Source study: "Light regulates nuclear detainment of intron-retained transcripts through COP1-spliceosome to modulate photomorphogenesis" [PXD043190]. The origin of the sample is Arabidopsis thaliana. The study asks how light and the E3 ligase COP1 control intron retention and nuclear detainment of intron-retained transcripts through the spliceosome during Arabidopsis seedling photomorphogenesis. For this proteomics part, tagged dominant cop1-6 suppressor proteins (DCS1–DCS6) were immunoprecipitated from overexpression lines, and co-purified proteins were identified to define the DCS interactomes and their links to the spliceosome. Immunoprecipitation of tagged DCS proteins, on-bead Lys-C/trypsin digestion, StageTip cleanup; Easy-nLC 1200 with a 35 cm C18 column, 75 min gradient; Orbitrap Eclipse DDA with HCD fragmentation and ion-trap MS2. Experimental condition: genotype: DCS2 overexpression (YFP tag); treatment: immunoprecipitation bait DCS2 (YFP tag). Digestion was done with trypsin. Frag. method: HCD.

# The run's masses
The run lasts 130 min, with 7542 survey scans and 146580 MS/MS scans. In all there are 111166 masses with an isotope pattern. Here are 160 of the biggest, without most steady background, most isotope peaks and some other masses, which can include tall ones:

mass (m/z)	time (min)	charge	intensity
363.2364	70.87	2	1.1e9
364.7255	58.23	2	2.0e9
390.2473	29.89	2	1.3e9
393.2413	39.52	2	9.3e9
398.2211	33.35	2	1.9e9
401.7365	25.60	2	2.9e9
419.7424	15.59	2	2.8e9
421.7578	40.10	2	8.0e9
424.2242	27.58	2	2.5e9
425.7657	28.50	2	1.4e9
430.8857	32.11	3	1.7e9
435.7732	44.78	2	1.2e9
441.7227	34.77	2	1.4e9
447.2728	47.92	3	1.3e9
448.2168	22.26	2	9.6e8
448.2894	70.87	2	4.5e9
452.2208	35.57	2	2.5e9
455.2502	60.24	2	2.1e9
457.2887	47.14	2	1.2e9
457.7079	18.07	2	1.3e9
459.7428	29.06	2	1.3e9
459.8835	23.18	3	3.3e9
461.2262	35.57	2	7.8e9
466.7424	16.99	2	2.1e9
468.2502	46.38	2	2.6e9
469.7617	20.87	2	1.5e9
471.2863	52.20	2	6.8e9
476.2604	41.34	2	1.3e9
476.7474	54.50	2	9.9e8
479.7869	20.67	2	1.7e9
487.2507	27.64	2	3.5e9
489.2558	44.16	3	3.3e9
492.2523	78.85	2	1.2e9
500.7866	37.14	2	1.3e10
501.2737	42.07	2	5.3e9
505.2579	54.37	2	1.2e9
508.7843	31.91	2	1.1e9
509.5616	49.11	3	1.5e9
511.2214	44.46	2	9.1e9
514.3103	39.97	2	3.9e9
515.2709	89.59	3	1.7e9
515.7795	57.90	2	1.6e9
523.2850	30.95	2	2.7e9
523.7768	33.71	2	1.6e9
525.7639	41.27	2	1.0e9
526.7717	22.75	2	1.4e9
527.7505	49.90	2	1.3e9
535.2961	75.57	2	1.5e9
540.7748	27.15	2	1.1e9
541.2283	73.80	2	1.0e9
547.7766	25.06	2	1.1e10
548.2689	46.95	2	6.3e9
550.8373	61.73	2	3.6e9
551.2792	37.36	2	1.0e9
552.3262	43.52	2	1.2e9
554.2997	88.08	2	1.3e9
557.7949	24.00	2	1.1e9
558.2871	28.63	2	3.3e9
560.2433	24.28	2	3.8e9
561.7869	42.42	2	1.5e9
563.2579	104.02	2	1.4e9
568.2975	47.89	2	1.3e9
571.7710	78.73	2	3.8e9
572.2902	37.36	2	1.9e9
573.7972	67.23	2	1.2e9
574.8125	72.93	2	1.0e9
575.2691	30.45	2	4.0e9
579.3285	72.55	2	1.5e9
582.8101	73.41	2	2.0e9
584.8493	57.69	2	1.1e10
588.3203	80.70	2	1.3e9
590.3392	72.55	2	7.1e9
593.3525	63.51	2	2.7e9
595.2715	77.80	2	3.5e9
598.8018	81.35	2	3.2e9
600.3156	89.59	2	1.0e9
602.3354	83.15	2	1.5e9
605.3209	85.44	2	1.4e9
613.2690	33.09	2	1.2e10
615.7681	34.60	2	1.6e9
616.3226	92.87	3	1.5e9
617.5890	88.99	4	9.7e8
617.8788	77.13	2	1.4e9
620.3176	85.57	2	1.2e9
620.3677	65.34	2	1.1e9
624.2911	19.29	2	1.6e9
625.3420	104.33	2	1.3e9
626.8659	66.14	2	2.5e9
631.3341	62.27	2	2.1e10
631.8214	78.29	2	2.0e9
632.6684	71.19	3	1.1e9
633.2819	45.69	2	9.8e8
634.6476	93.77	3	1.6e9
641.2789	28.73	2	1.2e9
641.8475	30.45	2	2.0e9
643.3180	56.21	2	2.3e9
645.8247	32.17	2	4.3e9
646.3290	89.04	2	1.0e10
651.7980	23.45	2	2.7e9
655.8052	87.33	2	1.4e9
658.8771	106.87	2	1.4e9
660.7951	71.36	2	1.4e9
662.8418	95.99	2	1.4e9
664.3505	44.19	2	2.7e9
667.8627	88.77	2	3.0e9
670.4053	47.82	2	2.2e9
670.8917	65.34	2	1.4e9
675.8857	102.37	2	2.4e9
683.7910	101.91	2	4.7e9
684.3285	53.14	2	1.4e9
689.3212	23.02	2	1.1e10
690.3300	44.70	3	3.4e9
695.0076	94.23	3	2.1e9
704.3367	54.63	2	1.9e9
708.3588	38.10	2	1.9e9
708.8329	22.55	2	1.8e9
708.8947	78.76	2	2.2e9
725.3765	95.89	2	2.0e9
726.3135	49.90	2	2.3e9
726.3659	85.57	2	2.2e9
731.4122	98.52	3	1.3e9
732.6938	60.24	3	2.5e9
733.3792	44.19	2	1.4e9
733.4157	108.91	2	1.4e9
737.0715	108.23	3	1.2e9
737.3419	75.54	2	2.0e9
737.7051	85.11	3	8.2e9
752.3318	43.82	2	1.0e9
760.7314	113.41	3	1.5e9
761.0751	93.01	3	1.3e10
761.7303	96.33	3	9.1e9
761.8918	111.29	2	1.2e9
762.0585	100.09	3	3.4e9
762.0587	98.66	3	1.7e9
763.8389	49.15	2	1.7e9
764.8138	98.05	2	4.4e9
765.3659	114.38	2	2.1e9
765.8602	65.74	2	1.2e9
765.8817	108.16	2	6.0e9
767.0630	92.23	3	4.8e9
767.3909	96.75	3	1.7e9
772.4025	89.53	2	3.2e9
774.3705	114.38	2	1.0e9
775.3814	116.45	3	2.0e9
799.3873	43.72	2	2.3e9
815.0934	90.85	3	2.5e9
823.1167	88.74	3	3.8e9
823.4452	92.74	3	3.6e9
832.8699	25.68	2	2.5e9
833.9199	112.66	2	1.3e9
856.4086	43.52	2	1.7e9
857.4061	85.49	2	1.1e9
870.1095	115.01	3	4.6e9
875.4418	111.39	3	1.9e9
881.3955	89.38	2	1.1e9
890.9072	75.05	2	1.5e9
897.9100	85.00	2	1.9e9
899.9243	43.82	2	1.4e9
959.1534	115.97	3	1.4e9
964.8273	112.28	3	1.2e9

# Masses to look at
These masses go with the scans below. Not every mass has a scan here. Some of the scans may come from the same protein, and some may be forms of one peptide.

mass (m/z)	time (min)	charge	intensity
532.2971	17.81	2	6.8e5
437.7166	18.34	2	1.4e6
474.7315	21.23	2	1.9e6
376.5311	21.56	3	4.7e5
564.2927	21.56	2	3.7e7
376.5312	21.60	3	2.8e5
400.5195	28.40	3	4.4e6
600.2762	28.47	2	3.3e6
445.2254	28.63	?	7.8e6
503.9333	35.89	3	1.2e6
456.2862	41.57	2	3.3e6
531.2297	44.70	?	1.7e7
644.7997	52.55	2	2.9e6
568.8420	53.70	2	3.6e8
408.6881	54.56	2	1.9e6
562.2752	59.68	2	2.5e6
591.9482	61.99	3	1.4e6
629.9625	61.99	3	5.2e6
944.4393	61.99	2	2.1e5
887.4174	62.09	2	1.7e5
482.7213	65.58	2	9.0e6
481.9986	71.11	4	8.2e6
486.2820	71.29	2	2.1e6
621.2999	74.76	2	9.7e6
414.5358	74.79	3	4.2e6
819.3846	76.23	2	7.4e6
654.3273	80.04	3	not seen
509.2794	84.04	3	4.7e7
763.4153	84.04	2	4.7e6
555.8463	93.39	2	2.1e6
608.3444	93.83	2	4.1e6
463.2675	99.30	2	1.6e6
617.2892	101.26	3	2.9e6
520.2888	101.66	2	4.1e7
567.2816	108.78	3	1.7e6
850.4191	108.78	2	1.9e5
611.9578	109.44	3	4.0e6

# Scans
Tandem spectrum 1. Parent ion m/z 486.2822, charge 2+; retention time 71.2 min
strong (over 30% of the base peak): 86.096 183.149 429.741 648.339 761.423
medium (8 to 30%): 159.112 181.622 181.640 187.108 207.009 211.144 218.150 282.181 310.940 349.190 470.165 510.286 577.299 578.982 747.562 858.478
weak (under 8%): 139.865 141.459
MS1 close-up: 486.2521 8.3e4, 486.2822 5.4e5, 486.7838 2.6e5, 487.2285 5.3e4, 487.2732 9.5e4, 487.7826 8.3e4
Peptide: IPIALDMAK
Chance of being right: 99%
What each peak is:
218.150,y(2)
349.190,y(3)
577.299,y(5)
648.339,y(6)
761.423,y(7)
858.478,y(8)
429.741,y(8)^2
211.144,b(2)
183.149,a(2)
282.181,int(PIA)
86.096,imm. L/I

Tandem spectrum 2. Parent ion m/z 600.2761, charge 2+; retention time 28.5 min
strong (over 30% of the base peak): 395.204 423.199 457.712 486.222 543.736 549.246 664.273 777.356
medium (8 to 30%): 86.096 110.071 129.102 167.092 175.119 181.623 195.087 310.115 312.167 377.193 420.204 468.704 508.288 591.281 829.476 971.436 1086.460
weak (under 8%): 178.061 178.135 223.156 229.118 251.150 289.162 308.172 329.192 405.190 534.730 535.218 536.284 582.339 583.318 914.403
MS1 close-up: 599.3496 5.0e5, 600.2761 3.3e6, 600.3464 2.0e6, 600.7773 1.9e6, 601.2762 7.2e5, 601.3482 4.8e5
Peptide: IDGHIDEMNR
Chance of being right: 99%
What each peak is:
175.119,y(1)
289.162,y(2)
420.204,y(3)
549.246,y(4)
664.273,y(5)
777.356,y(6)
457.712,y(7)^2
971.436,y(8)
486.222,y(8)^2
1086.460,y(9)
543.736,y(9)^2
229.118,b(2)
423.199,b(4)
536.284,b(5)
534.730,y(9)-18^2
535.218,y(9)-17^2
405.190,b(4)-18
395.204,a(4)
508.288,a(5)
167.092,int(GH-28)
195.087,int(GH)
223.156,int(HI-28)
251.150,int(HI)
308.172,int(GHI)
310.115,int(DGH)
86.096,imm. L/I
110.071,imm. H

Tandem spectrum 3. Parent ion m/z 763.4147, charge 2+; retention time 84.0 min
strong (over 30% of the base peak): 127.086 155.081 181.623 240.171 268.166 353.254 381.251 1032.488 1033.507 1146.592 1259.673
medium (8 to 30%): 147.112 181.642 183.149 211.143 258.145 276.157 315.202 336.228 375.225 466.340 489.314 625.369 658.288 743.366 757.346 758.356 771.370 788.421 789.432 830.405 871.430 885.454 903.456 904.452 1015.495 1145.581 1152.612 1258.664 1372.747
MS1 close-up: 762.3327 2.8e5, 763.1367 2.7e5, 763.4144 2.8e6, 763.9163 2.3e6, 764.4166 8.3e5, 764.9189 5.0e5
Peptide: GPILLEDYHLVEK
Chance of being right: 99%
What each peak is:
147.112,y(1)
276.157,y(2)
375.225,y(3)
625.369,y(5)
788.421,y(6)
903.456,y(7)
1032.488,y(8)
1145.581,y(9)
1258.664,y(10)
155.081,b(2)
268.166,b(3)
381.251,b(4)
258.145,y(2)-18
885.454,y(7)-18
127.086,a(2)
240.171,a(3)
353.254,a(4)
183.149,int(PI-28)
211.143,int(PI)
904.452,y(7) M+1

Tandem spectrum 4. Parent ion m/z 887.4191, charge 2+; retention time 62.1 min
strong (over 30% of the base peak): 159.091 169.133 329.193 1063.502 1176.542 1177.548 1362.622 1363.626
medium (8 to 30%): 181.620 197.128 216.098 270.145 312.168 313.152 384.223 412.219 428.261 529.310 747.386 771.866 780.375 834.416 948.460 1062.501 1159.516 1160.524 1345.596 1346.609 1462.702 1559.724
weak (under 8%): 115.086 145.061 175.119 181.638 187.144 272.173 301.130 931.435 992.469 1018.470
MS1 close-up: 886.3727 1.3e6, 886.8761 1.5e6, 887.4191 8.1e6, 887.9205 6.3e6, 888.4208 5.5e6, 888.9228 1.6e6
Peptide: SGAPVWNNNSSMTVGPR
Chance of being right: 99%
What each peak is:
175.119,y(1)
272.173,y(2)
329.193,y(3)
428.261,y(4)
529.310,y(5)
747.386,y(7)
834.416,y(8)
948.460,y(9)
1062.501,y(10)
1176.542,y(11)
1362.622,y(12)
145.061,b(2)
216.098,b(3)
313.152,b(4)
412.219,b(5)
312.168,y(3)-17
931.435,y(9)-17
1159.516,y(11)-17
1345.596,y(12)-17
384.223,a(5)
169.133,int(PV-28)
197.128,int(PV)
301.130,int(WN)
159.091,imm. W

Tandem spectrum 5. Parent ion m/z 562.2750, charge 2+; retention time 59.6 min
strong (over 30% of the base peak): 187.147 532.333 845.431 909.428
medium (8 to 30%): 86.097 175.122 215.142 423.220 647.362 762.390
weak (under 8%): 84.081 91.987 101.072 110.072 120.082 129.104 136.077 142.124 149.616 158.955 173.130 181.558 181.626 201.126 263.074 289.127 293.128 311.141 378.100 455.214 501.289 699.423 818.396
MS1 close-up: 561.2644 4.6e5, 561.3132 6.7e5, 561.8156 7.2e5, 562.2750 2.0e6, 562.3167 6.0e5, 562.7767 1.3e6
Peptide: TIM[Oxidation]DDPFIR
Chance of being right: 99%
What each peak is:
175.122,y(1)
532.333,y(4)
647.362,y(5)
762.390,y(6)
909.428,y(7)
455.214,y(7)^2
215.142,b(2)
845.431,y(7)-64
423.220,y(7)-64^2
187.147,a(2)
263.074,int(M[Oxidation]D)
378.100,int(M[Oxidation]DD)
86.097,imm. L/I
120.082,imm. F

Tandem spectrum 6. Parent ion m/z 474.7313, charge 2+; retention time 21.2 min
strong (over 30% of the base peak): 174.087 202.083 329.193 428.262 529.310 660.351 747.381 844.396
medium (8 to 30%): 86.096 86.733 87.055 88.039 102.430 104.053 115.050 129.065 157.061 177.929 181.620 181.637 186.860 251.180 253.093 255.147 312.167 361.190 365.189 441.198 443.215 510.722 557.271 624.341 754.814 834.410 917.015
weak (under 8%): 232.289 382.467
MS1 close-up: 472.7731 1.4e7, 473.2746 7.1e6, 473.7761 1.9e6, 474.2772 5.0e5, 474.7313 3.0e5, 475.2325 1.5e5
Relative to scan 4, the neutral mass is about 825.38 Da lighter. Recurring here: that scan's y(3), y(4), y(5), y(7) and y(8).
Peptide: NSSMTVGPR
Chance of being right: 99%
What each peak is:
329.193,y(3)
428.262,y(4)
529.310,y(5)
660.351,y(6)
747.381,y(7)
834.410,y(8)
202.083,b(2)
255.147,y(2)-17
312.167,y(3)-17
365.189,y(7)-18^2
87.055,a(1)
174.087,a(2)
104.053,imm. M

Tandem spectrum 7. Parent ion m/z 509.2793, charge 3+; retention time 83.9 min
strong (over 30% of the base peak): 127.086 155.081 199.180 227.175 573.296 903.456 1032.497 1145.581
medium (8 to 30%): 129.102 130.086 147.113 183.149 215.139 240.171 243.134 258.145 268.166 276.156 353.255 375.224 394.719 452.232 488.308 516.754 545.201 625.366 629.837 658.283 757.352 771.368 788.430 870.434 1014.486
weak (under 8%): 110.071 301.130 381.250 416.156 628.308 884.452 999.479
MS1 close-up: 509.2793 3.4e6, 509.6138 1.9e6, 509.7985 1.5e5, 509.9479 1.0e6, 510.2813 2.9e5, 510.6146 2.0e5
The same neutral mass as scan 3, at another charge and at about the same time. Recurring here: scan 3's y(1), y(2), y(3), y(5), y(6), y(7), y(8) and y(9).
Peptide: GPILLEDYHLVEK
Chance of being right: 99%
What each peak is:
147.113,y(1)
276.156,y(2)
375.224,y(3)
488.308,y(4)
625.366,y(5)
788.430,y(6)
394.719,y(6)^2
903.456,y(7)
452.232,y(7)^2
1032.497,y(8)
516.754,y(8)^2
1145.581,y(9)
573.296,y(9)^2
629.837,y(10)^2
155.081,b(2)
268.166,b(3)
381.250,b(4)
129.102,y(1)-18
130.086,y(1)-17
258.145,y(2)-18
1014.486,y(8)-18
127.086,a(2)
240.171,a(3)
353.255,a(4)
199.180,int(IL-28)
215.139,int(LE-28)
227.175,int(IL)
243.134,int(LE)
301.130,int(YH)
416.156,int(DYH)
545.201,int(EDYH)
110.071,imm. H

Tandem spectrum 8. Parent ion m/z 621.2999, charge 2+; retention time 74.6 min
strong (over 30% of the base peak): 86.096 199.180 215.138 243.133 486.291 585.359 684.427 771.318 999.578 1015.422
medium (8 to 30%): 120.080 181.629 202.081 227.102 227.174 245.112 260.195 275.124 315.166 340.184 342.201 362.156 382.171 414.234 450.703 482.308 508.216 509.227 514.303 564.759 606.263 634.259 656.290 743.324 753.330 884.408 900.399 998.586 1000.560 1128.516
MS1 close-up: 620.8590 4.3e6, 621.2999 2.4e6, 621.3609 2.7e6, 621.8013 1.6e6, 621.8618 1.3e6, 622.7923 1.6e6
Peptide: ILDFFSHHPE
Chance of being right: 99%
What each peak is:
245.112,y(2)
382.171,y(3)
606.263,y(5)
753.330,y(6)
900.399,y(7)
450.703,y(7)^2
1015.422,y(8)
508.216,y(8)^2
1128.516,y(9)
564.759,y(9)^2
227.174,b(2)
342.201,b(3)
227.102,y(2)-18
199.180,a(2)
275.124,int(HH)
362.156,int(SHH)
509.227,int(FSHH)
86.096,imm. L/I
120.080,imm. F

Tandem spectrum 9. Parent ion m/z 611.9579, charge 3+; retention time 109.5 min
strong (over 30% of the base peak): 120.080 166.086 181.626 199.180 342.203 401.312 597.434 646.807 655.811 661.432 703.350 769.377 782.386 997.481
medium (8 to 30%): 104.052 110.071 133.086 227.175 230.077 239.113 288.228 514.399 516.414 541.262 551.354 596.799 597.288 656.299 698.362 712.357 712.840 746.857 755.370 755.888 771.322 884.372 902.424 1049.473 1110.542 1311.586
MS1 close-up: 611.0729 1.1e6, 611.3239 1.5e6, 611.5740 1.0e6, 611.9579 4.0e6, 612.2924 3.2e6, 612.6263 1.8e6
Peptide: ILDFFSHHPESLNMF
Chance of being right: 99%
What each peak is:
166.086,y(1)
227.175,b(2)
342.203,b(3)
997.481,b(8)
655.811,b(11)^2
712.357,b(12)^2
769.377,b(13)^2
646.807,b(11)-18^2
703.350,b(12)-18^2
199.180,a(2)
541.262,int(PESLN)
104.052,imm. M
110.071,imm. H
120.080,imm. F

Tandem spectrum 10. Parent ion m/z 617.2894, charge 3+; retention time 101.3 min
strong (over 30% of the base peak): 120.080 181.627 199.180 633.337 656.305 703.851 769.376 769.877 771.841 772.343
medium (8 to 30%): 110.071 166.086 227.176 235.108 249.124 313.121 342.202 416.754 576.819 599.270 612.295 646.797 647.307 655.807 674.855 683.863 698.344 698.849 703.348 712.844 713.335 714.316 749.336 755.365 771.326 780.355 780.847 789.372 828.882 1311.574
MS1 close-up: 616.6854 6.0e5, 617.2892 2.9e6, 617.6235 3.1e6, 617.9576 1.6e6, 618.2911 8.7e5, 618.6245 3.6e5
Against scan 9, the neutral mass is about 15.99 Da heavier. Shared peaks include that scan's b(2), b(3), b(11)^2, b(13)^2 and y(1).
Peptide: ILDFFSHHPESLNM[Oxidation]F
Chance of being right: 85%
What each peak is:
166.086,y(1)
313.121,y(2)
227.176,b(2)
342.202,b(3)
612.295,b(10)^2
655.807,b(11)^2
769.376,b(13)^2
249.124,y(2)-64
789.372,y(7)-64
703.348,b(12)-18^2
199.180,a(2)
235.108,int(FS)
110.071,imm. H
120.080,imm. F
656.305,b(11)^2 M+1
703.851,b(12)-18^2 M+1
769.877,b(13)^2 M+1

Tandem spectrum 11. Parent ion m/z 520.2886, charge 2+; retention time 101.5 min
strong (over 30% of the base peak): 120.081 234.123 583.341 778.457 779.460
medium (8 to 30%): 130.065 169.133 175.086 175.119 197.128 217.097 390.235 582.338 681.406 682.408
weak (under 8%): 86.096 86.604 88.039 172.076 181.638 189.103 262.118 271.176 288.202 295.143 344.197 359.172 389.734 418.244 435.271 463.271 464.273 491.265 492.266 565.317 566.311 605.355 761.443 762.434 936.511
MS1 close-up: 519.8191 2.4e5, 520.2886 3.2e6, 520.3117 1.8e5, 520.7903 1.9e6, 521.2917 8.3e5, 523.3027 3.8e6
Peptide: NFPVFFIR
Chance of being right: 99%
What each peak is:
175.119,y(1)
288.202,y(2)
435.271,y(3)
582.338,y(4)
681.406,y(5)
778.457,y(6)
389.734,y(6)^2
463.271,y(7)^2
262.118,b(2)
359.172,b(3)
271.176,y(2)-17
418.244,y(3)-17
565.317,y(4)-17
234.123,a(2)
169.133,int(PV-28)
197.128,int(PV)
295.143,int(FF)
344.197,int(FPV)
491.265,int(FPVF)
86.096,imm. L/I
120.081,imm. F

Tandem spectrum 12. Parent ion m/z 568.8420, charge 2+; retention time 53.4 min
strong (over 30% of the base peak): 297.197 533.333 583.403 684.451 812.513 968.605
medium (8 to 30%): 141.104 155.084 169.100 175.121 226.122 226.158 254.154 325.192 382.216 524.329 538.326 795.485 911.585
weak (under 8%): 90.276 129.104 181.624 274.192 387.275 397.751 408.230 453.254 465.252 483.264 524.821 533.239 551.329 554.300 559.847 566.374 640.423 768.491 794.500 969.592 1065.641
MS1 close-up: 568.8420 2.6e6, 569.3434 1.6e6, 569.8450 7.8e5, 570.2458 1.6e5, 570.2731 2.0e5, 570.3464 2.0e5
Peptide: APGVQTPVIVR
Chance of being right: 99%
What each peak is:
175.121,y(1)
274.192,y(2)
387.275,y(3)
583.403,y(5)
684.451,y(6)
812.513,y(7)
911.585,y(8)
968.605,y(9)
533.333,y(10)^2
169.100,b(2)
226.122,b(3)
325.192,b(4)
453.254,b(5)
554.300,b(6)
566.374,y(5)-17
794.500,y(7)-18
795.485,y(7)-17
397.751,y(7)-18^2
524.329,y(10)-18^2
524.821,y(10)-17^2
141.104,a(2)
297.197,a(4)
559.847,precursor-18^2
155.084,int(PG)
254.154,int(PGV)
382.216,int(PGVQ)
483.264,int(PGVQT)

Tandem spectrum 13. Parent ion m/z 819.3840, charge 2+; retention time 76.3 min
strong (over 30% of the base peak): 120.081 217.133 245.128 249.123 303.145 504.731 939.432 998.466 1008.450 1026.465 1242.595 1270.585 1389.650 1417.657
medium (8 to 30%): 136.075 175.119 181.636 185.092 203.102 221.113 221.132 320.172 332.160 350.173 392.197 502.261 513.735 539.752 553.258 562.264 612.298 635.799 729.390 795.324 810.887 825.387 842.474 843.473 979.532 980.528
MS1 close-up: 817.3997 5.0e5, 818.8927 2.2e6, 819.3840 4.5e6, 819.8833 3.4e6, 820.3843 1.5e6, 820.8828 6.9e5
Peptide: YRPASSYNSPFFTT
Chance of being right: 99%
What each peak is:
221.113,y(2)
612.298,y(5)
320.172,b(2)
825.387,b(7)
939.432,b(8)
1026.465,b(9)
513.735,b(9)^2
562.264,b(10)^2
1270.585,b(11)
635.799,b(11)^2
1417.657,b(12)
203.102,y(2)-18
350.173,y(3)-18
303.145,b(2)-17
1008.450,b(9)-18
504.731,b(9)-18^2
553.258,b(10)-18^2
998.466,a(9)
1242.595,a(11)
1389.650,a(12)
185.092,int(SP)
217.133,int(PF-28)
245.128,int(PF)
249.123,int(FT)
332.160,int(SPF)
392.197,int(PFF)
120.081,imm. F
136.075,imm. Y

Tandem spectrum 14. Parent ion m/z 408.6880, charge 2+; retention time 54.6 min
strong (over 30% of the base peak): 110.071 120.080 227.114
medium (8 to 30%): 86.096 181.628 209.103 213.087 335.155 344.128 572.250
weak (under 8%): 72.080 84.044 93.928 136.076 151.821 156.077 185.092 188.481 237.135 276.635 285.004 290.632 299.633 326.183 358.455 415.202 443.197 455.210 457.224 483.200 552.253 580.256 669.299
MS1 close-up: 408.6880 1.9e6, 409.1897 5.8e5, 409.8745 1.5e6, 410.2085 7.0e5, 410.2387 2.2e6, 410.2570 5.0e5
Peptide: FPDMVHA
Chance of being right: 99%
What each peak is:
227.114,y(2)
326.183,y(3)
457.224,y(4)
572.250,y(5)
669.299,y(6)
335.155,y(6)^2
209.103,y(2)-18
185.092,int(PD-28)
213.087,int(PD)
237.135,int(VH)
344.128,int(PDM)
443.197,int(PDMV)
483.200,int(DMVH)
580.256,int(PDMVH)
72.080,imm. V
110.071,imm. H
120.080,imm. F

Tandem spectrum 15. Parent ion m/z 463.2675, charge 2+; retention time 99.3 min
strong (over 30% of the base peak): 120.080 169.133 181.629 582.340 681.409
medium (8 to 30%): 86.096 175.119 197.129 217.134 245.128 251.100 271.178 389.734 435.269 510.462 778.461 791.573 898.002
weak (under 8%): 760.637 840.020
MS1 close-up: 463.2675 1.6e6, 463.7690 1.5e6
Against scan 11, the neutral mass is about 114.04 Da lighter. Shared peaks include scan 11's y(1), y(3), y(4), y(5), y(6) and y(6)^2. Moved by the same mass: scan 11's b(3) to 245.128 (b(2) here).
Peptide: FPVFFIR
Chance of being right: 95%
What each peak is:
175.119,y(1)
435.269,y(3)
582.340,y(4)
681.409,y(5)
778.461,y(6)
389.734,y(6)^2
245.128,b(2)
271.178,y(2)-17
217.134,a(2)
169.133,int(PV-28)
197.129,int(PV)
86.096,imm. L/I
120.080,imm. F

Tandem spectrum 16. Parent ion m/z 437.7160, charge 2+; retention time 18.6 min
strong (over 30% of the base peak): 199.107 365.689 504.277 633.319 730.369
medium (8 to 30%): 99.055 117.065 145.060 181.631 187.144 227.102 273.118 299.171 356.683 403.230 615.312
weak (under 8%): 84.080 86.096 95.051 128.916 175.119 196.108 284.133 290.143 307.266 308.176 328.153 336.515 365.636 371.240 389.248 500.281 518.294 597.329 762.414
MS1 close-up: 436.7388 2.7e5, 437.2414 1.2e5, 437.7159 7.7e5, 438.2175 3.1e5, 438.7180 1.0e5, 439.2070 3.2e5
Peptide: GSPETLRD
Chance of being right: 99%
What each peak is:
290.143,y(2)
403.230,y(3)
504.277,y(4)
633.319,y(5)
730.369,y(6)
365.689,y(6)^2
145.060,b(2)
273.118,y(2)-17
615.312,y(5)-18
356.683,y(6)-18^2
117.065,a(2)
199.107,int(PE-28)
227.102,int(PE)
371.240,int(TLR)
500.281,int(ETLR)
597.329,int(PETLR)
86.096,imm. L/I

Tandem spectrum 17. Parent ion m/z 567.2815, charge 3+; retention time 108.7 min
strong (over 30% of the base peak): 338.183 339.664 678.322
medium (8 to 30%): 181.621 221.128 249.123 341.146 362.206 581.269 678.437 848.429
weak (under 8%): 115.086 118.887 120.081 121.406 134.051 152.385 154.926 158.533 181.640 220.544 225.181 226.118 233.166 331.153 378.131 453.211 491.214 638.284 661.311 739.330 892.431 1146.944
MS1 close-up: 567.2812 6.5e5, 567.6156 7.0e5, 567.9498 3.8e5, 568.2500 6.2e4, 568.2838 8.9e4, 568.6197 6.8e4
Peptide: TFLFDDIGIPQDYR
Chance of being right: 99%
What each peak is:
338.183,y(2)
453.211,y(3)
581.269,y(4)
678.322,y(5)
339.664,y(5)^2
848.429,y(7)
249.123,b(2)
362.206,b(3)
739.330,b(6)
331.153,y(5)-17^2
661.311,y(11)-17^2
221.128,a(2)
226.118,int(PQ)
341.146,int(PQD)
378.131,int(FDD)
491.214,int(LFDD)
120.081,imm. F

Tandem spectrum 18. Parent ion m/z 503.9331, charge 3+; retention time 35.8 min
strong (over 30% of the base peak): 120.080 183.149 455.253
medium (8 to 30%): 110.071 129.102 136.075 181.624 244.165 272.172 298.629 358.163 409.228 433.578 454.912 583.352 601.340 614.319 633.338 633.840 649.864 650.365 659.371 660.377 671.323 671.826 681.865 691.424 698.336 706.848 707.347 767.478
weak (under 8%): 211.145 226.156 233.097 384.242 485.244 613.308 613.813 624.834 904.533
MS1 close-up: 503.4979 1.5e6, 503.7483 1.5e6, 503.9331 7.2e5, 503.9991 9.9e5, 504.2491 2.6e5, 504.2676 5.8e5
Peptide: FPDM[Oxidation]VHALKPNPK
Chance of being right: 99%
What each peak is:
244.165,y(2)
455.253,y(4)
583.352,y(5)
767.478,y(7)
384.242,y(7)^2
904.533,y(8)
633.338,y(11)^2
681.865,y(12)^2
454.912,y(12)^3
129.102,y(1)-18
226.156,y(2)-18
601.340,y(11)-64^2
624.834,y(11)-17^2
649.864,y(12)-64^2
110.071,imm. H
120.080,imm. F
633.840,y(11)^2 M+1
650.365,y(12)-64^2 M+1

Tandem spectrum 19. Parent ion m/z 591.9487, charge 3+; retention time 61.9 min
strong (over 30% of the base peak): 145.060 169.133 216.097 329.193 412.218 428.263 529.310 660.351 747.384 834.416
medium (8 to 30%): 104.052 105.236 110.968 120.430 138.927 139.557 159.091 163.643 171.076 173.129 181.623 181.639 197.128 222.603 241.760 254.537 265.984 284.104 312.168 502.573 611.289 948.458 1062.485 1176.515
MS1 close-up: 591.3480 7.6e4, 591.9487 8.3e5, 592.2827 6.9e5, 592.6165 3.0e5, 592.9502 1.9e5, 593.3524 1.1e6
The same neutral mass as scan 4, in a different charge state and at about the same time. Recurring here: scan 4's b(3), b(5), y(3), y(4), y(5), y(7), y(8) and y(9).
Peptide: SGAPVWNNNSSMTVGPR
Chance of being right: 99%
What each peak is:
329.193,y(3)
428.263,y(4)
529.310,y(5)
660.351,y(6)
747.384,y(7)
834.416,y(8)
948.458,y(9)
145.060,b(2)
216.097,b(3)
412.218,b(5)
312.168,y(3)-17
169.133,int(PV-28)
197.128,int(PV)
104.052,imm. M
159.091,imm. W

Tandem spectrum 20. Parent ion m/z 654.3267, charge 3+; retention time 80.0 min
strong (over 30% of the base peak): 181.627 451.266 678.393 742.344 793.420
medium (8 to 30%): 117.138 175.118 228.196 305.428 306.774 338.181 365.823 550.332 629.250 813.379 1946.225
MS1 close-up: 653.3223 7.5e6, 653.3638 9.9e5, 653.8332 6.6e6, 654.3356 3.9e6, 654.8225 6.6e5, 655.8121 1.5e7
Peptide: STDHSTLAQNLDQVIYR
Chance of being right: 99%
What each peak is:
175.118,y(1)
338.181,y(2)
451.266,y(3)
550.332,y(4)
678.393,y(5)
793.420,y(6)
629.250,b(6)
742.344,b(7)
813.379,b(8)

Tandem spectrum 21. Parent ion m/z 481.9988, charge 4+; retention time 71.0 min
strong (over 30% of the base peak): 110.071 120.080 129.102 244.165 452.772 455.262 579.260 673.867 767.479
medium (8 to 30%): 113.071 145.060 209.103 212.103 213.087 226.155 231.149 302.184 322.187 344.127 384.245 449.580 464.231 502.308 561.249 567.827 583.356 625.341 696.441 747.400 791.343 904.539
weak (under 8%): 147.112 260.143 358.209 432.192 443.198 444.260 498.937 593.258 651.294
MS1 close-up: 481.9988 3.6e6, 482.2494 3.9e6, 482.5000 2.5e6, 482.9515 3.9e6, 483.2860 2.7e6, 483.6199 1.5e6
Compared with scan 18, this peptide measures about 415.19 Da heavier. Recurring here: that scan's y(2), y(4), y(5), y(7), y(7)^2 and y(8).
Peptide: DGMKFPDMVHALKPNPK
Chance of being right: 99%
What each peak is:
147.112,y(1)
244.165,y(2)
358.209,y(3)
455.262,y(4)
583.356,y(5)
696.441,y(6)
767.479,y(7)
384.245,y(7)^2
904.539,y(8)
452.772,y(8)^2
302.184,y(8)^3
502.308,y(9)^2
567.827,y(10)^2
625.341,y(11)^2
673.867,y(12)^2
449.580,y(12)^3
747.400,y(13)^2
432.192,b(4)
579.260,b(5)
791.343,b(7)
129.102,y(1)-18
226.155,y(2)-18
444.260,y(8)-17^2
561.249,b(5)-18
145.060,a(2)
209.103,int(HA)
212.103,int(PN)
213.087,int(PD)
260.143,int(MK)
322.187,int(HAL)
344.127,int(PDM)
443.198,int(PDMV)
464.231,int(GMKF)
651.294,int(PDMVHA)
110.071,imm. H
120.080,imm. F

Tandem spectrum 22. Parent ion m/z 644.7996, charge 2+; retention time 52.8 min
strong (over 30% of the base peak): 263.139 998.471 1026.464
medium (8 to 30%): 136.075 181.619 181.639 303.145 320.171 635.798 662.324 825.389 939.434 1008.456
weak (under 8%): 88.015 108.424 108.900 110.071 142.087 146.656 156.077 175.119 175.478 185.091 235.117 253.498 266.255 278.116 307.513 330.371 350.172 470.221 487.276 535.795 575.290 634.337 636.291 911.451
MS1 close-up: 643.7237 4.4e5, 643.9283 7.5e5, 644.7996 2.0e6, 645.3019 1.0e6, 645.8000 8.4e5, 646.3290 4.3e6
Compared with scan 13, this peptide measures about 349.17 Da lighter. Shared peaks include that scan's b(2), b(7), b(8) and b(9).
Peptide: YRPASSYNSPF
Chance of being right: 99%
What each peak is:
263.139,y(2)
350.172,y(3)
320.171,b(2)
575.290,b(5)
662.324,b(6)
825.389,b(7)
939.434,b(8)
470.221,b(8)^2
1026.464,b(9)
303.145,b(2)-17
1008.456,b(9)-18
998.471,a(9)
635.798,precursor-18^2
636.291,precursor-17^2
185.091,int(SP)
278.116,int(YN)
136.075,imm. Y

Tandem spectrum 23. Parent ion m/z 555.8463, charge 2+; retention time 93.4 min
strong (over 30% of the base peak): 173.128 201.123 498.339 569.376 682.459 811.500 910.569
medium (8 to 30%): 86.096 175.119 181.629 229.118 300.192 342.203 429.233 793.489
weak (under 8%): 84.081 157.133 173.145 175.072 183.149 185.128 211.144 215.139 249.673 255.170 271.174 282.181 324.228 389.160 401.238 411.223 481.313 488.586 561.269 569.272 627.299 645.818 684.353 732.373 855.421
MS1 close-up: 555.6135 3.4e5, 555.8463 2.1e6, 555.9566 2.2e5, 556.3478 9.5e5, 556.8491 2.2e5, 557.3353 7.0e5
Peptide: SLVEIAPILR
Chance of being right: 99%
What each peak is:
175.119,y(1)
498.339,y(4)
569.376,y(5)
682.459,y(6)
811.500,y(7)
910.569,y(8)
201.123,b(2)
300.192,b(3)
429.233,b(4)
271.174,y(2)-17
481.313,y(4)-17
793.489,y(7)-18
282.181,b(3)-18
411.223,b(4)-18
173.128,a(2)
401.238,a(4)
157.133,int(IA-28)
183.149,int(PI-28)
185.128,int(IA)
211.144,int(PI)
229.118,int(VE)
324.228,int(PIL)
342.203,int(LVE)
86.096,imm. L/I

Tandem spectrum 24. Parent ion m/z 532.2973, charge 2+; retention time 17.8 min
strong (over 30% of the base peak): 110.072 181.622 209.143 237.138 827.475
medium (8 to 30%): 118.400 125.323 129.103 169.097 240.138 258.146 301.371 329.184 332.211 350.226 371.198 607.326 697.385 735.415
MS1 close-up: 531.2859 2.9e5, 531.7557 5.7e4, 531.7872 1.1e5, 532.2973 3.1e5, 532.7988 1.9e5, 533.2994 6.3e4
Peptide: HVLQEKPAAA
Chance of being right: 75%
What each peak is:
329.184,y(4)
827.475,y(8)
237.138,b(2)
350.226,b(3)
607.326,b(5)
735.415,b(6)
332.211,b(3)-18
209.143,a(2)
169.097,int(PA)
240.138,int(PAA)
258.146,int(EK)
371.198,int(LQE)
110.072,imm. H

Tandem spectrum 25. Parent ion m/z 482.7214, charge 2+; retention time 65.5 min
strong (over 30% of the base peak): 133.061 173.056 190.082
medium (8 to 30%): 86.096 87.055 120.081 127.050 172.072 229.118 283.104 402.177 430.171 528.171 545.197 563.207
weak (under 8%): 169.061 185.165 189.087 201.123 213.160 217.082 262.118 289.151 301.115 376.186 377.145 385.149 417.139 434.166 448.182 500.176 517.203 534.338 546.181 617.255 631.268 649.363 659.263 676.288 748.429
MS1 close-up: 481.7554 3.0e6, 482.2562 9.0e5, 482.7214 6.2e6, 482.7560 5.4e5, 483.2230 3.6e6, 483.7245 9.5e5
Peptide: EGNFDLVGN
Chance of being right: 99%
What each peak is:
133.061,y(1)
190.082,y(2)
289.151,y(3)
301.115,b(3)
448.182,b(4)
563.207,b(5)
676.288,b(6)
172.072,y(2)-18
173.056,y(2)-17
169.061,b(2)-18
283.104,b(3)-18
430.171,b(4)-18
545.197,b(5)-18
546.181,b(5)-17
659.263,b(6)-17
185.165,int(LV-28)
201.123,int(DL-28)
213.160,int(LV)
229.118,int(DL)
262.118,int(NF)
376.186,int(FDL)
377.145,int(NFD)
434.166,int(GNFD)
86.096,imm. L/I
87.055,imm. N
120.081,imm. F

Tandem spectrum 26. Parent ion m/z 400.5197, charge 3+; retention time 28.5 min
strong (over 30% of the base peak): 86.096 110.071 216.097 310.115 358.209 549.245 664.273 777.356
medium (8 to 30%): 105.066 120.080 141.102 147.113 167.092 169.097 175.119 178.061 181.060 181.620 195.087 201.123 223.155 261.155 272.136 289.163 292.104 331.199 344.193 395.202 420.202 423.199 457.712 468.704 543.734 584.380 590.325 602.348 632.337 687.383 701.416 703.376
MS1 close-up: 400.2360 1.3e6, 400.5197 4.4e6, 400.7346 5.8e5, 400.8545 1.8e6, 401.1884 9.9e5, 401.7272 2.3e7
Same neutral mass as scan 2, at another charge and at about the same time. Shared peaks include scan 2's y(1), y(2), y(3), y(4), y(5), y(6), y(7)^2 and y(9)^2.
Peptide: IDGHIDEMNR
Chance of being right: 99%
What each peak is:
175.119,y(1)
289.163,y(2)
420.202,y(3)
549.245,y(4)
664.273,y(5)
777.356,y(6)
457.712,y(7)^2
543.734,y(9)^2
423.199,b(4)
272.136,y(2)-17
201.123,a(2)
395.202,a(4)
167.092,int(GH-28)
195.087,int(GH)
310.115,int(DGH)
86.096,imm. L/I
110.071,imm. H

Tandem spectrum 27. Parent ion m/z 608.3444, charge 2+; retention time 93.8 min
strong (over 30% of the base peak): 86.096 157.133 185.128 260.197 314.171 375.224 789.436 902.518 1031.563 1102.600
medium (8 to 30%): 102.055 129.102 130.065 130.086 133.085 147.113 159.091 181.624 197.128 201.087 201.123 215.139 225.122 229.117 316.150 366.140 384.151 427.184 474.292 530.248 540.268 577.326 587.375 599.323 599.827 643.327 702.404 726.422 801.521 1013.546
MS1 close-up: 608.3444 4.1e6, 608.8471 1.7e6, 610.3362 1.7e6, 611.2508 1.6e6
Peptide: LAEISDLVDLK
Chance of being right: 99%
What each peak is:
147.113,y(1)
260.197,y(2)
375.224,y(3)
474.292,y(4)
587.375,y(5)
702.404,y(6)
789.436,y(7)
902.518,y(8)
1031.563,y(9)
1102.600,y(10)
185.128,b(2)
314.171,b(3)
129.102,y(1)-18
130.086,y(1)-17
1013.546,y(9)-18
157.133,a(2)
599.827,precursor-17^2
201.087,int(AE)
201.123,int(IS)
229.117,int(DL)
316.150,int(ISD)
86.096,imm. L/I
102.055,imm. E

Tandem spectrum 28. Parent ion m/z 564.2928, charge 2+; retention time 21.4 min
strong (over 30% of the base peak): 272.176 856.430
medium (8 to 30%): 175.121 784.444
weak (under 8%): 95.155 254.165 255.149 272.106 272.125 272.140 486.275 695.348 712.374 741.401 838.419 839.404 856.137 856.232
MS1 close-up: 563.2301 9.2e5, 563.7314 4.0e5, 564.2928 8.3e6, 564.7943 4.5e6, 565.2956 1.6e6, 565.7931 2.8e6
Peptide: GSPETLRDPR
Chance of being right: 90%
What each peak is:
175.121,y(1)
272.176,y(2)
741.401,b(7)
856.430,b(8)
255.149,y(2)-17
838.419,b(8)-18
839.404,b(8)-17

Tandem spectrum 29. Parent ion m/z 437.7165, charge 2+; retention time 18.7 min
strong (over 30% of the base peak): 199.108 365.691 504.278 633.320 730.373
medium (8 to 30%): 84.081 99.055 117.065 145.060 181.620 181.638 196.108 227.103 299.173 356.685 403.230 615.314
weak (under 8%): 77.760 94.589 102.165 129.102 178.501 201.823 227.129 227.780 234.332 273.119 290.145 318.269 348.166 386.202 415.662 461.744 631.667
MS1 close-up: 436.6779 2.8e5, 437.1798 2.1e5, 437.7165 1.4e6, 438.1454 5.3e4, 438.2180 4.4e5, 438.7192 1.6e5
The same precursor as scan 16 and at about the same time. Shared peaks include that scan's b(2), y(2), y(3), y(4), y(5), y(6) and y(6)^2.
Peptide: GSPETLRD
Chance of being right: 99%
What each peak is:
290.145,y(2)
403.230,y(3)
504.278,y(4)
633.320,y(5)
730.373,y(6)
365.691,y(6)^2
145.060,b(2)
273.119,y(2)-17
386.202,y(3)-17
615.314,y(5)-18
356.685,y(6)-18^2
117.065,a(2)
199.108,int(PE-28)
227.103,int(PE)

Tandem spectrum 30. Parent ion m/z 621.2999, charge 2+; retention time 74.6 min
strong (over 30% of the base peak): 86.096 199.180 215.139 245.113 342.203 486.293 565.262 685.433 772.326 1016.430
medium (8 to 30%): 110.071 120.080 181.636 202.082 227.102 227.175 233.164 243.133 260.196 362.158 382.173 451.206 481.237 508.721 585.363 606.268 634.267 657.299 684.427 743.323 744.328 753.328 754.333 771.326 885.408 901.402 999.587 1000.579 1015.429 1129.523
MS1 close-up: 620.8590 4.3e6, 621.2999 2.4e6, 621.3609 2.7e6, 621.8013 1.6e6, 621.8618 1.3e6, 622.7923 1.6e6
Same precursor as scan 8 and at about the same time. Shared peaks include that scan's b(2), b(3), y(2), y(3), y(5), y(6) and y(8).
Peptide: ILDFFSHHPE
Chance of being right: 99%
What each peak is:
245.113,y(2)
382.173,y(3)
606.268,y(5)
753.328,y(6)
1015.429,y(8)
227.175,b(2)
342.203,b(3)
227.102,y(2)-18
199.180,a(2)
362.158,int(SHH)
86.096,imm. L/I
110.071,imm. H
120.080,imm. F

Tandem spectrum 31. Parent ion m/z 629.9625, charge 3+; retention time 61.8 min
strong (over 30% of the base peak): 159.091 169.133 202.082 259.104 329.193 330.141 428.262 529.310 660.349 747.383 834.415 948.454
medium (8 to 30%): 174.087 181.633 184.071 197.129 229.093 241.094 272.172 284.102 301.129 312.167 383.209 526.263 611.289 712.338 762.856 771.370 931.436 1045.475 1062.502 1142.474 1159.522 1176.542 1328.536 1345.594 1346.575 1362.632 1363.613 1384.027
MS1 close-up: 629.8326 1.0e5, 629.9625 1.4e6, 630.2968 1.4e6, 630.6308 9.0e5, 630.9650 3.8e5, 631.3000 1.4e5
Relative to scan 19, the neutral mass is about 114.04 Da heavier. The two peak together, so the shorter may have broken off the longer in the ion source. Recurring here: that scan's y(3), y(4), y(5), y(6), y(7), y(8) and y(9). Shifted by that mass: scan 19's b(2) to 259.104 (b(3) here), b(3) to 330.141 (b(4) here), b(5) to 526.263 (b(6) here).
Peptide: NSGAPVWNNNSSMTVGPR
Chance of being right: 99%
What each peak is:
272.172,y(2)
329.193,y(3)
428.262,y(4)
529.310,y(5)
660.349,y(6)
747.383,y(7)
834.415,y(8)
948.454,y(9)
1062.502,y(10)
1176.542,y(11)
1362.632,y(12)
202.082,b(2)
259.104,b(3)
330.141,b(4)
526.263,b(6)
712.338,b(7)
312.167,y(3)-17
931.436,y(9)-17
1045.475,y(10)-17
1159.522,y(11)-17
1345.594,y(12)-17
771.370,y(14)-17^2
184.071,b(2)-18
241.094,b(3)-18
174.087,a(2)
169.133,int(PV-28)
197.129,int(PV)
229.093,int(NN)
301.129,int(WN)
383.209,int(PVW)
159.091,imm. W

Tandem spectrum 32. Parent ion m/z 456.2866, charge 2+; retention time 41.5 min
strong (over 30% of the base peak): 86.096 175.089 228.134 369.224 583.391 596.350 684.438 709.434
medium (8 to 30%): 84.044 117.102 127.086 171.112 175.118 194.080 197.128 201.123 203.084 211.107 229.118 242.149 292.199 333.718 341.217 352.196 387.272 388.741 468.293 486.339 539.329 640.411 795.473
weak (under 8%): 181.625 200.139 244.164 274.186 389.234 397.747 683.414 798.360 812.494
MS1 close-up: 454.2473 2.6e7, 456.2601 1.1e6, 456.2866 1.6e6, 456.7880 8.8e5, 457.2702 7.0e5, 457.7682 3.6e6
Compared with scan 12, this peptide measures about 225.11 Da lighter. Recurring here: scan 12's y(1), y(2), y(3), y(5), y(6) and y(7).
Peptide: VQTPVIVR
Chance of being right: 99%
What each peak is:
175.118,y(1)
274.186,y(2)
387.272,y(3)
486.339,y(4)
583.391,y(5)
292.199,y(5)^2
684.438,y(6)
812.494,y(7)
228.134,b(2)
333.718,y(6)-18^2
795.473,y(7)-17
397.747,y(7)-18^2
211.107,b(2)-17
200.139,a(2)
197.128,int(PV)
84.044,imm. Q-17
86.096,imm. L/I

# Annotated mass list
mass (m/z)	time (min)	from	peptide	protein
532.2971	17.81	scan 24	HVLQEKPAAA (uncertain)	NAD(P)-binding Rossmann-fold superfamily protein (A0A384L043), if the peptide is right
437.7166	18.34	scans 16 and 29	GSPETLRD	CAT2 (or a close relative)
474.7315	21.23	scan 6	NSSMTVGPR	CAT2
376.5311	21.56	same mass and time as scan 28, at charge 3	GSPETLRDPR	CAT2 (or a close relative)
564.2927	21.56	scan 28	GSPETLRDPR	CAT2 (or a close relative)
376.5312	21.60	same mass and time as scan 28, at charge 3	GSPETLRDPR	CAT2 (or a close relative)
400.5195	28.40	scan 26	IDGHIDEMNR	CSN2
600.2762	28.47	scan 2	IDGHIDEMNR	CSN2
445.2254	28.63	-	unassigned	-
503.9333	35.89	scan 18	FPDM[Oxidation]VHALKPNPK	CAT2 (or a close relative)
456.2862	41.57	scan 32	VQTPVIVR	CAT2 (or a close relative)
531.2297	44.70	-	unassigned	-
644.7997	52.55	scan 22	YRPASSYNSPF	CAT2
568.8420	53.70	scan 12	APGVQTPVIVR	CAT2 (or a close relative)
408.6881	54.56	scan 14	FPDMVHA	CAT2 (or a close relative)
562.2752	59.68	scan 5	TIM[Oxidation]DDPFIR	CSN2
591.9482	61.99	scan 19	SGAPVWNNNSSMTVGPR	CAT2
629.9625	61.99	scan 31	NSGAPVWNNNSSMTVGPR	CAT2
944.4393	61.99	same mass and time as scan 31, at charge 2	NSGAPVWNNNSSMTVGPR	CAT2
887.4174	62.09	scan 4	SGAPVWNNNSSMTVGPR	CAT2
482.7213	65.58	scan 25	EGNFDLVGN	CAT2 (or a close relative)
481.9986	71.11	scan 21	DGMKFPDMVHALKPNPK	CAT2 (or a close relative)
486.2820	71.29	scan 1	IPIALDMAK	CALS3 (or a close relative)
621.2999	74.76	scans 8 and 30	ILDFFSHHPE	CAT2 (or a close relative)
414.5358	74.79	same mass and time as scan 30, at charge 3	ILDFFSHHPE	CAT2 (or a close relative)
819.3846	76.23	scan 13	YRPASSYNSPFFTT	CAT2
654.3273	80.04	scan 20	STDHSTLAQNLDQVIYR	CALS3
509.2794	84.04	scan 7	GPILLEDYHLVEK	CAT2
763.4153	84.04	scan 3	GPILLEDYHLVEK	CAT2
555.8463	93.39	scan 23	SLVEIAPILR	CALS3 (or a close relative)
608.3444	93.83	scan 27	LAEISDLVDLK	NAD(P)-binding Rossmann-fold superfamily protein (A0A384L043)
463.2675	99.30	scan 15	FPVFFIR	CAT2 (or a close relative)
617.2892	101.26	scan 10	ILDFFSHHPESLNM[Oxidation]F	CAT2
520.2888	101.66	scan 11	NFPVFFIR	CAT2
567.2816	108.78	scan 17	TFLFDDIGIPQDYR	CAT2
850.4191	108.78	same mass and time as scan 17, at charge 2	TFLFDDIGIPQDYR	CAT2
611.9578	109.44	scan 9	ILDFFSHHPESLNMF	CAT2

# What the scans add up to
- Scans 1, 20 and 23: 3 peptides of Callose synthase 3 (CALS3, Q9LXT9). These scans cover residues 41-50, 867-875 and 1294-1310 of its 1955 residues. 2 of the peptides could also come from a close relative.
- Scans 2, 5 and 26: 2 peptides of COP9 signalosome complex subunit 2 (CSN2, Q8W207). These scans cover residues 332-340 and 394-403 of its 439 residues.
- Scans 3, 4, 6, 7, 8, 9, 10, 11, 12, 13, 14, 15, 16, 17, 18, 19, 21, 22, 25, 28, 29, 30, 31 and 32: 19 peptides of Catalase-2 (CAT2, P25819). These scans cover residues 6-50, 92-102, 111-120, 130-163 and 172-200 of its 492 residues. 10 of the peptides could also come from a close relative.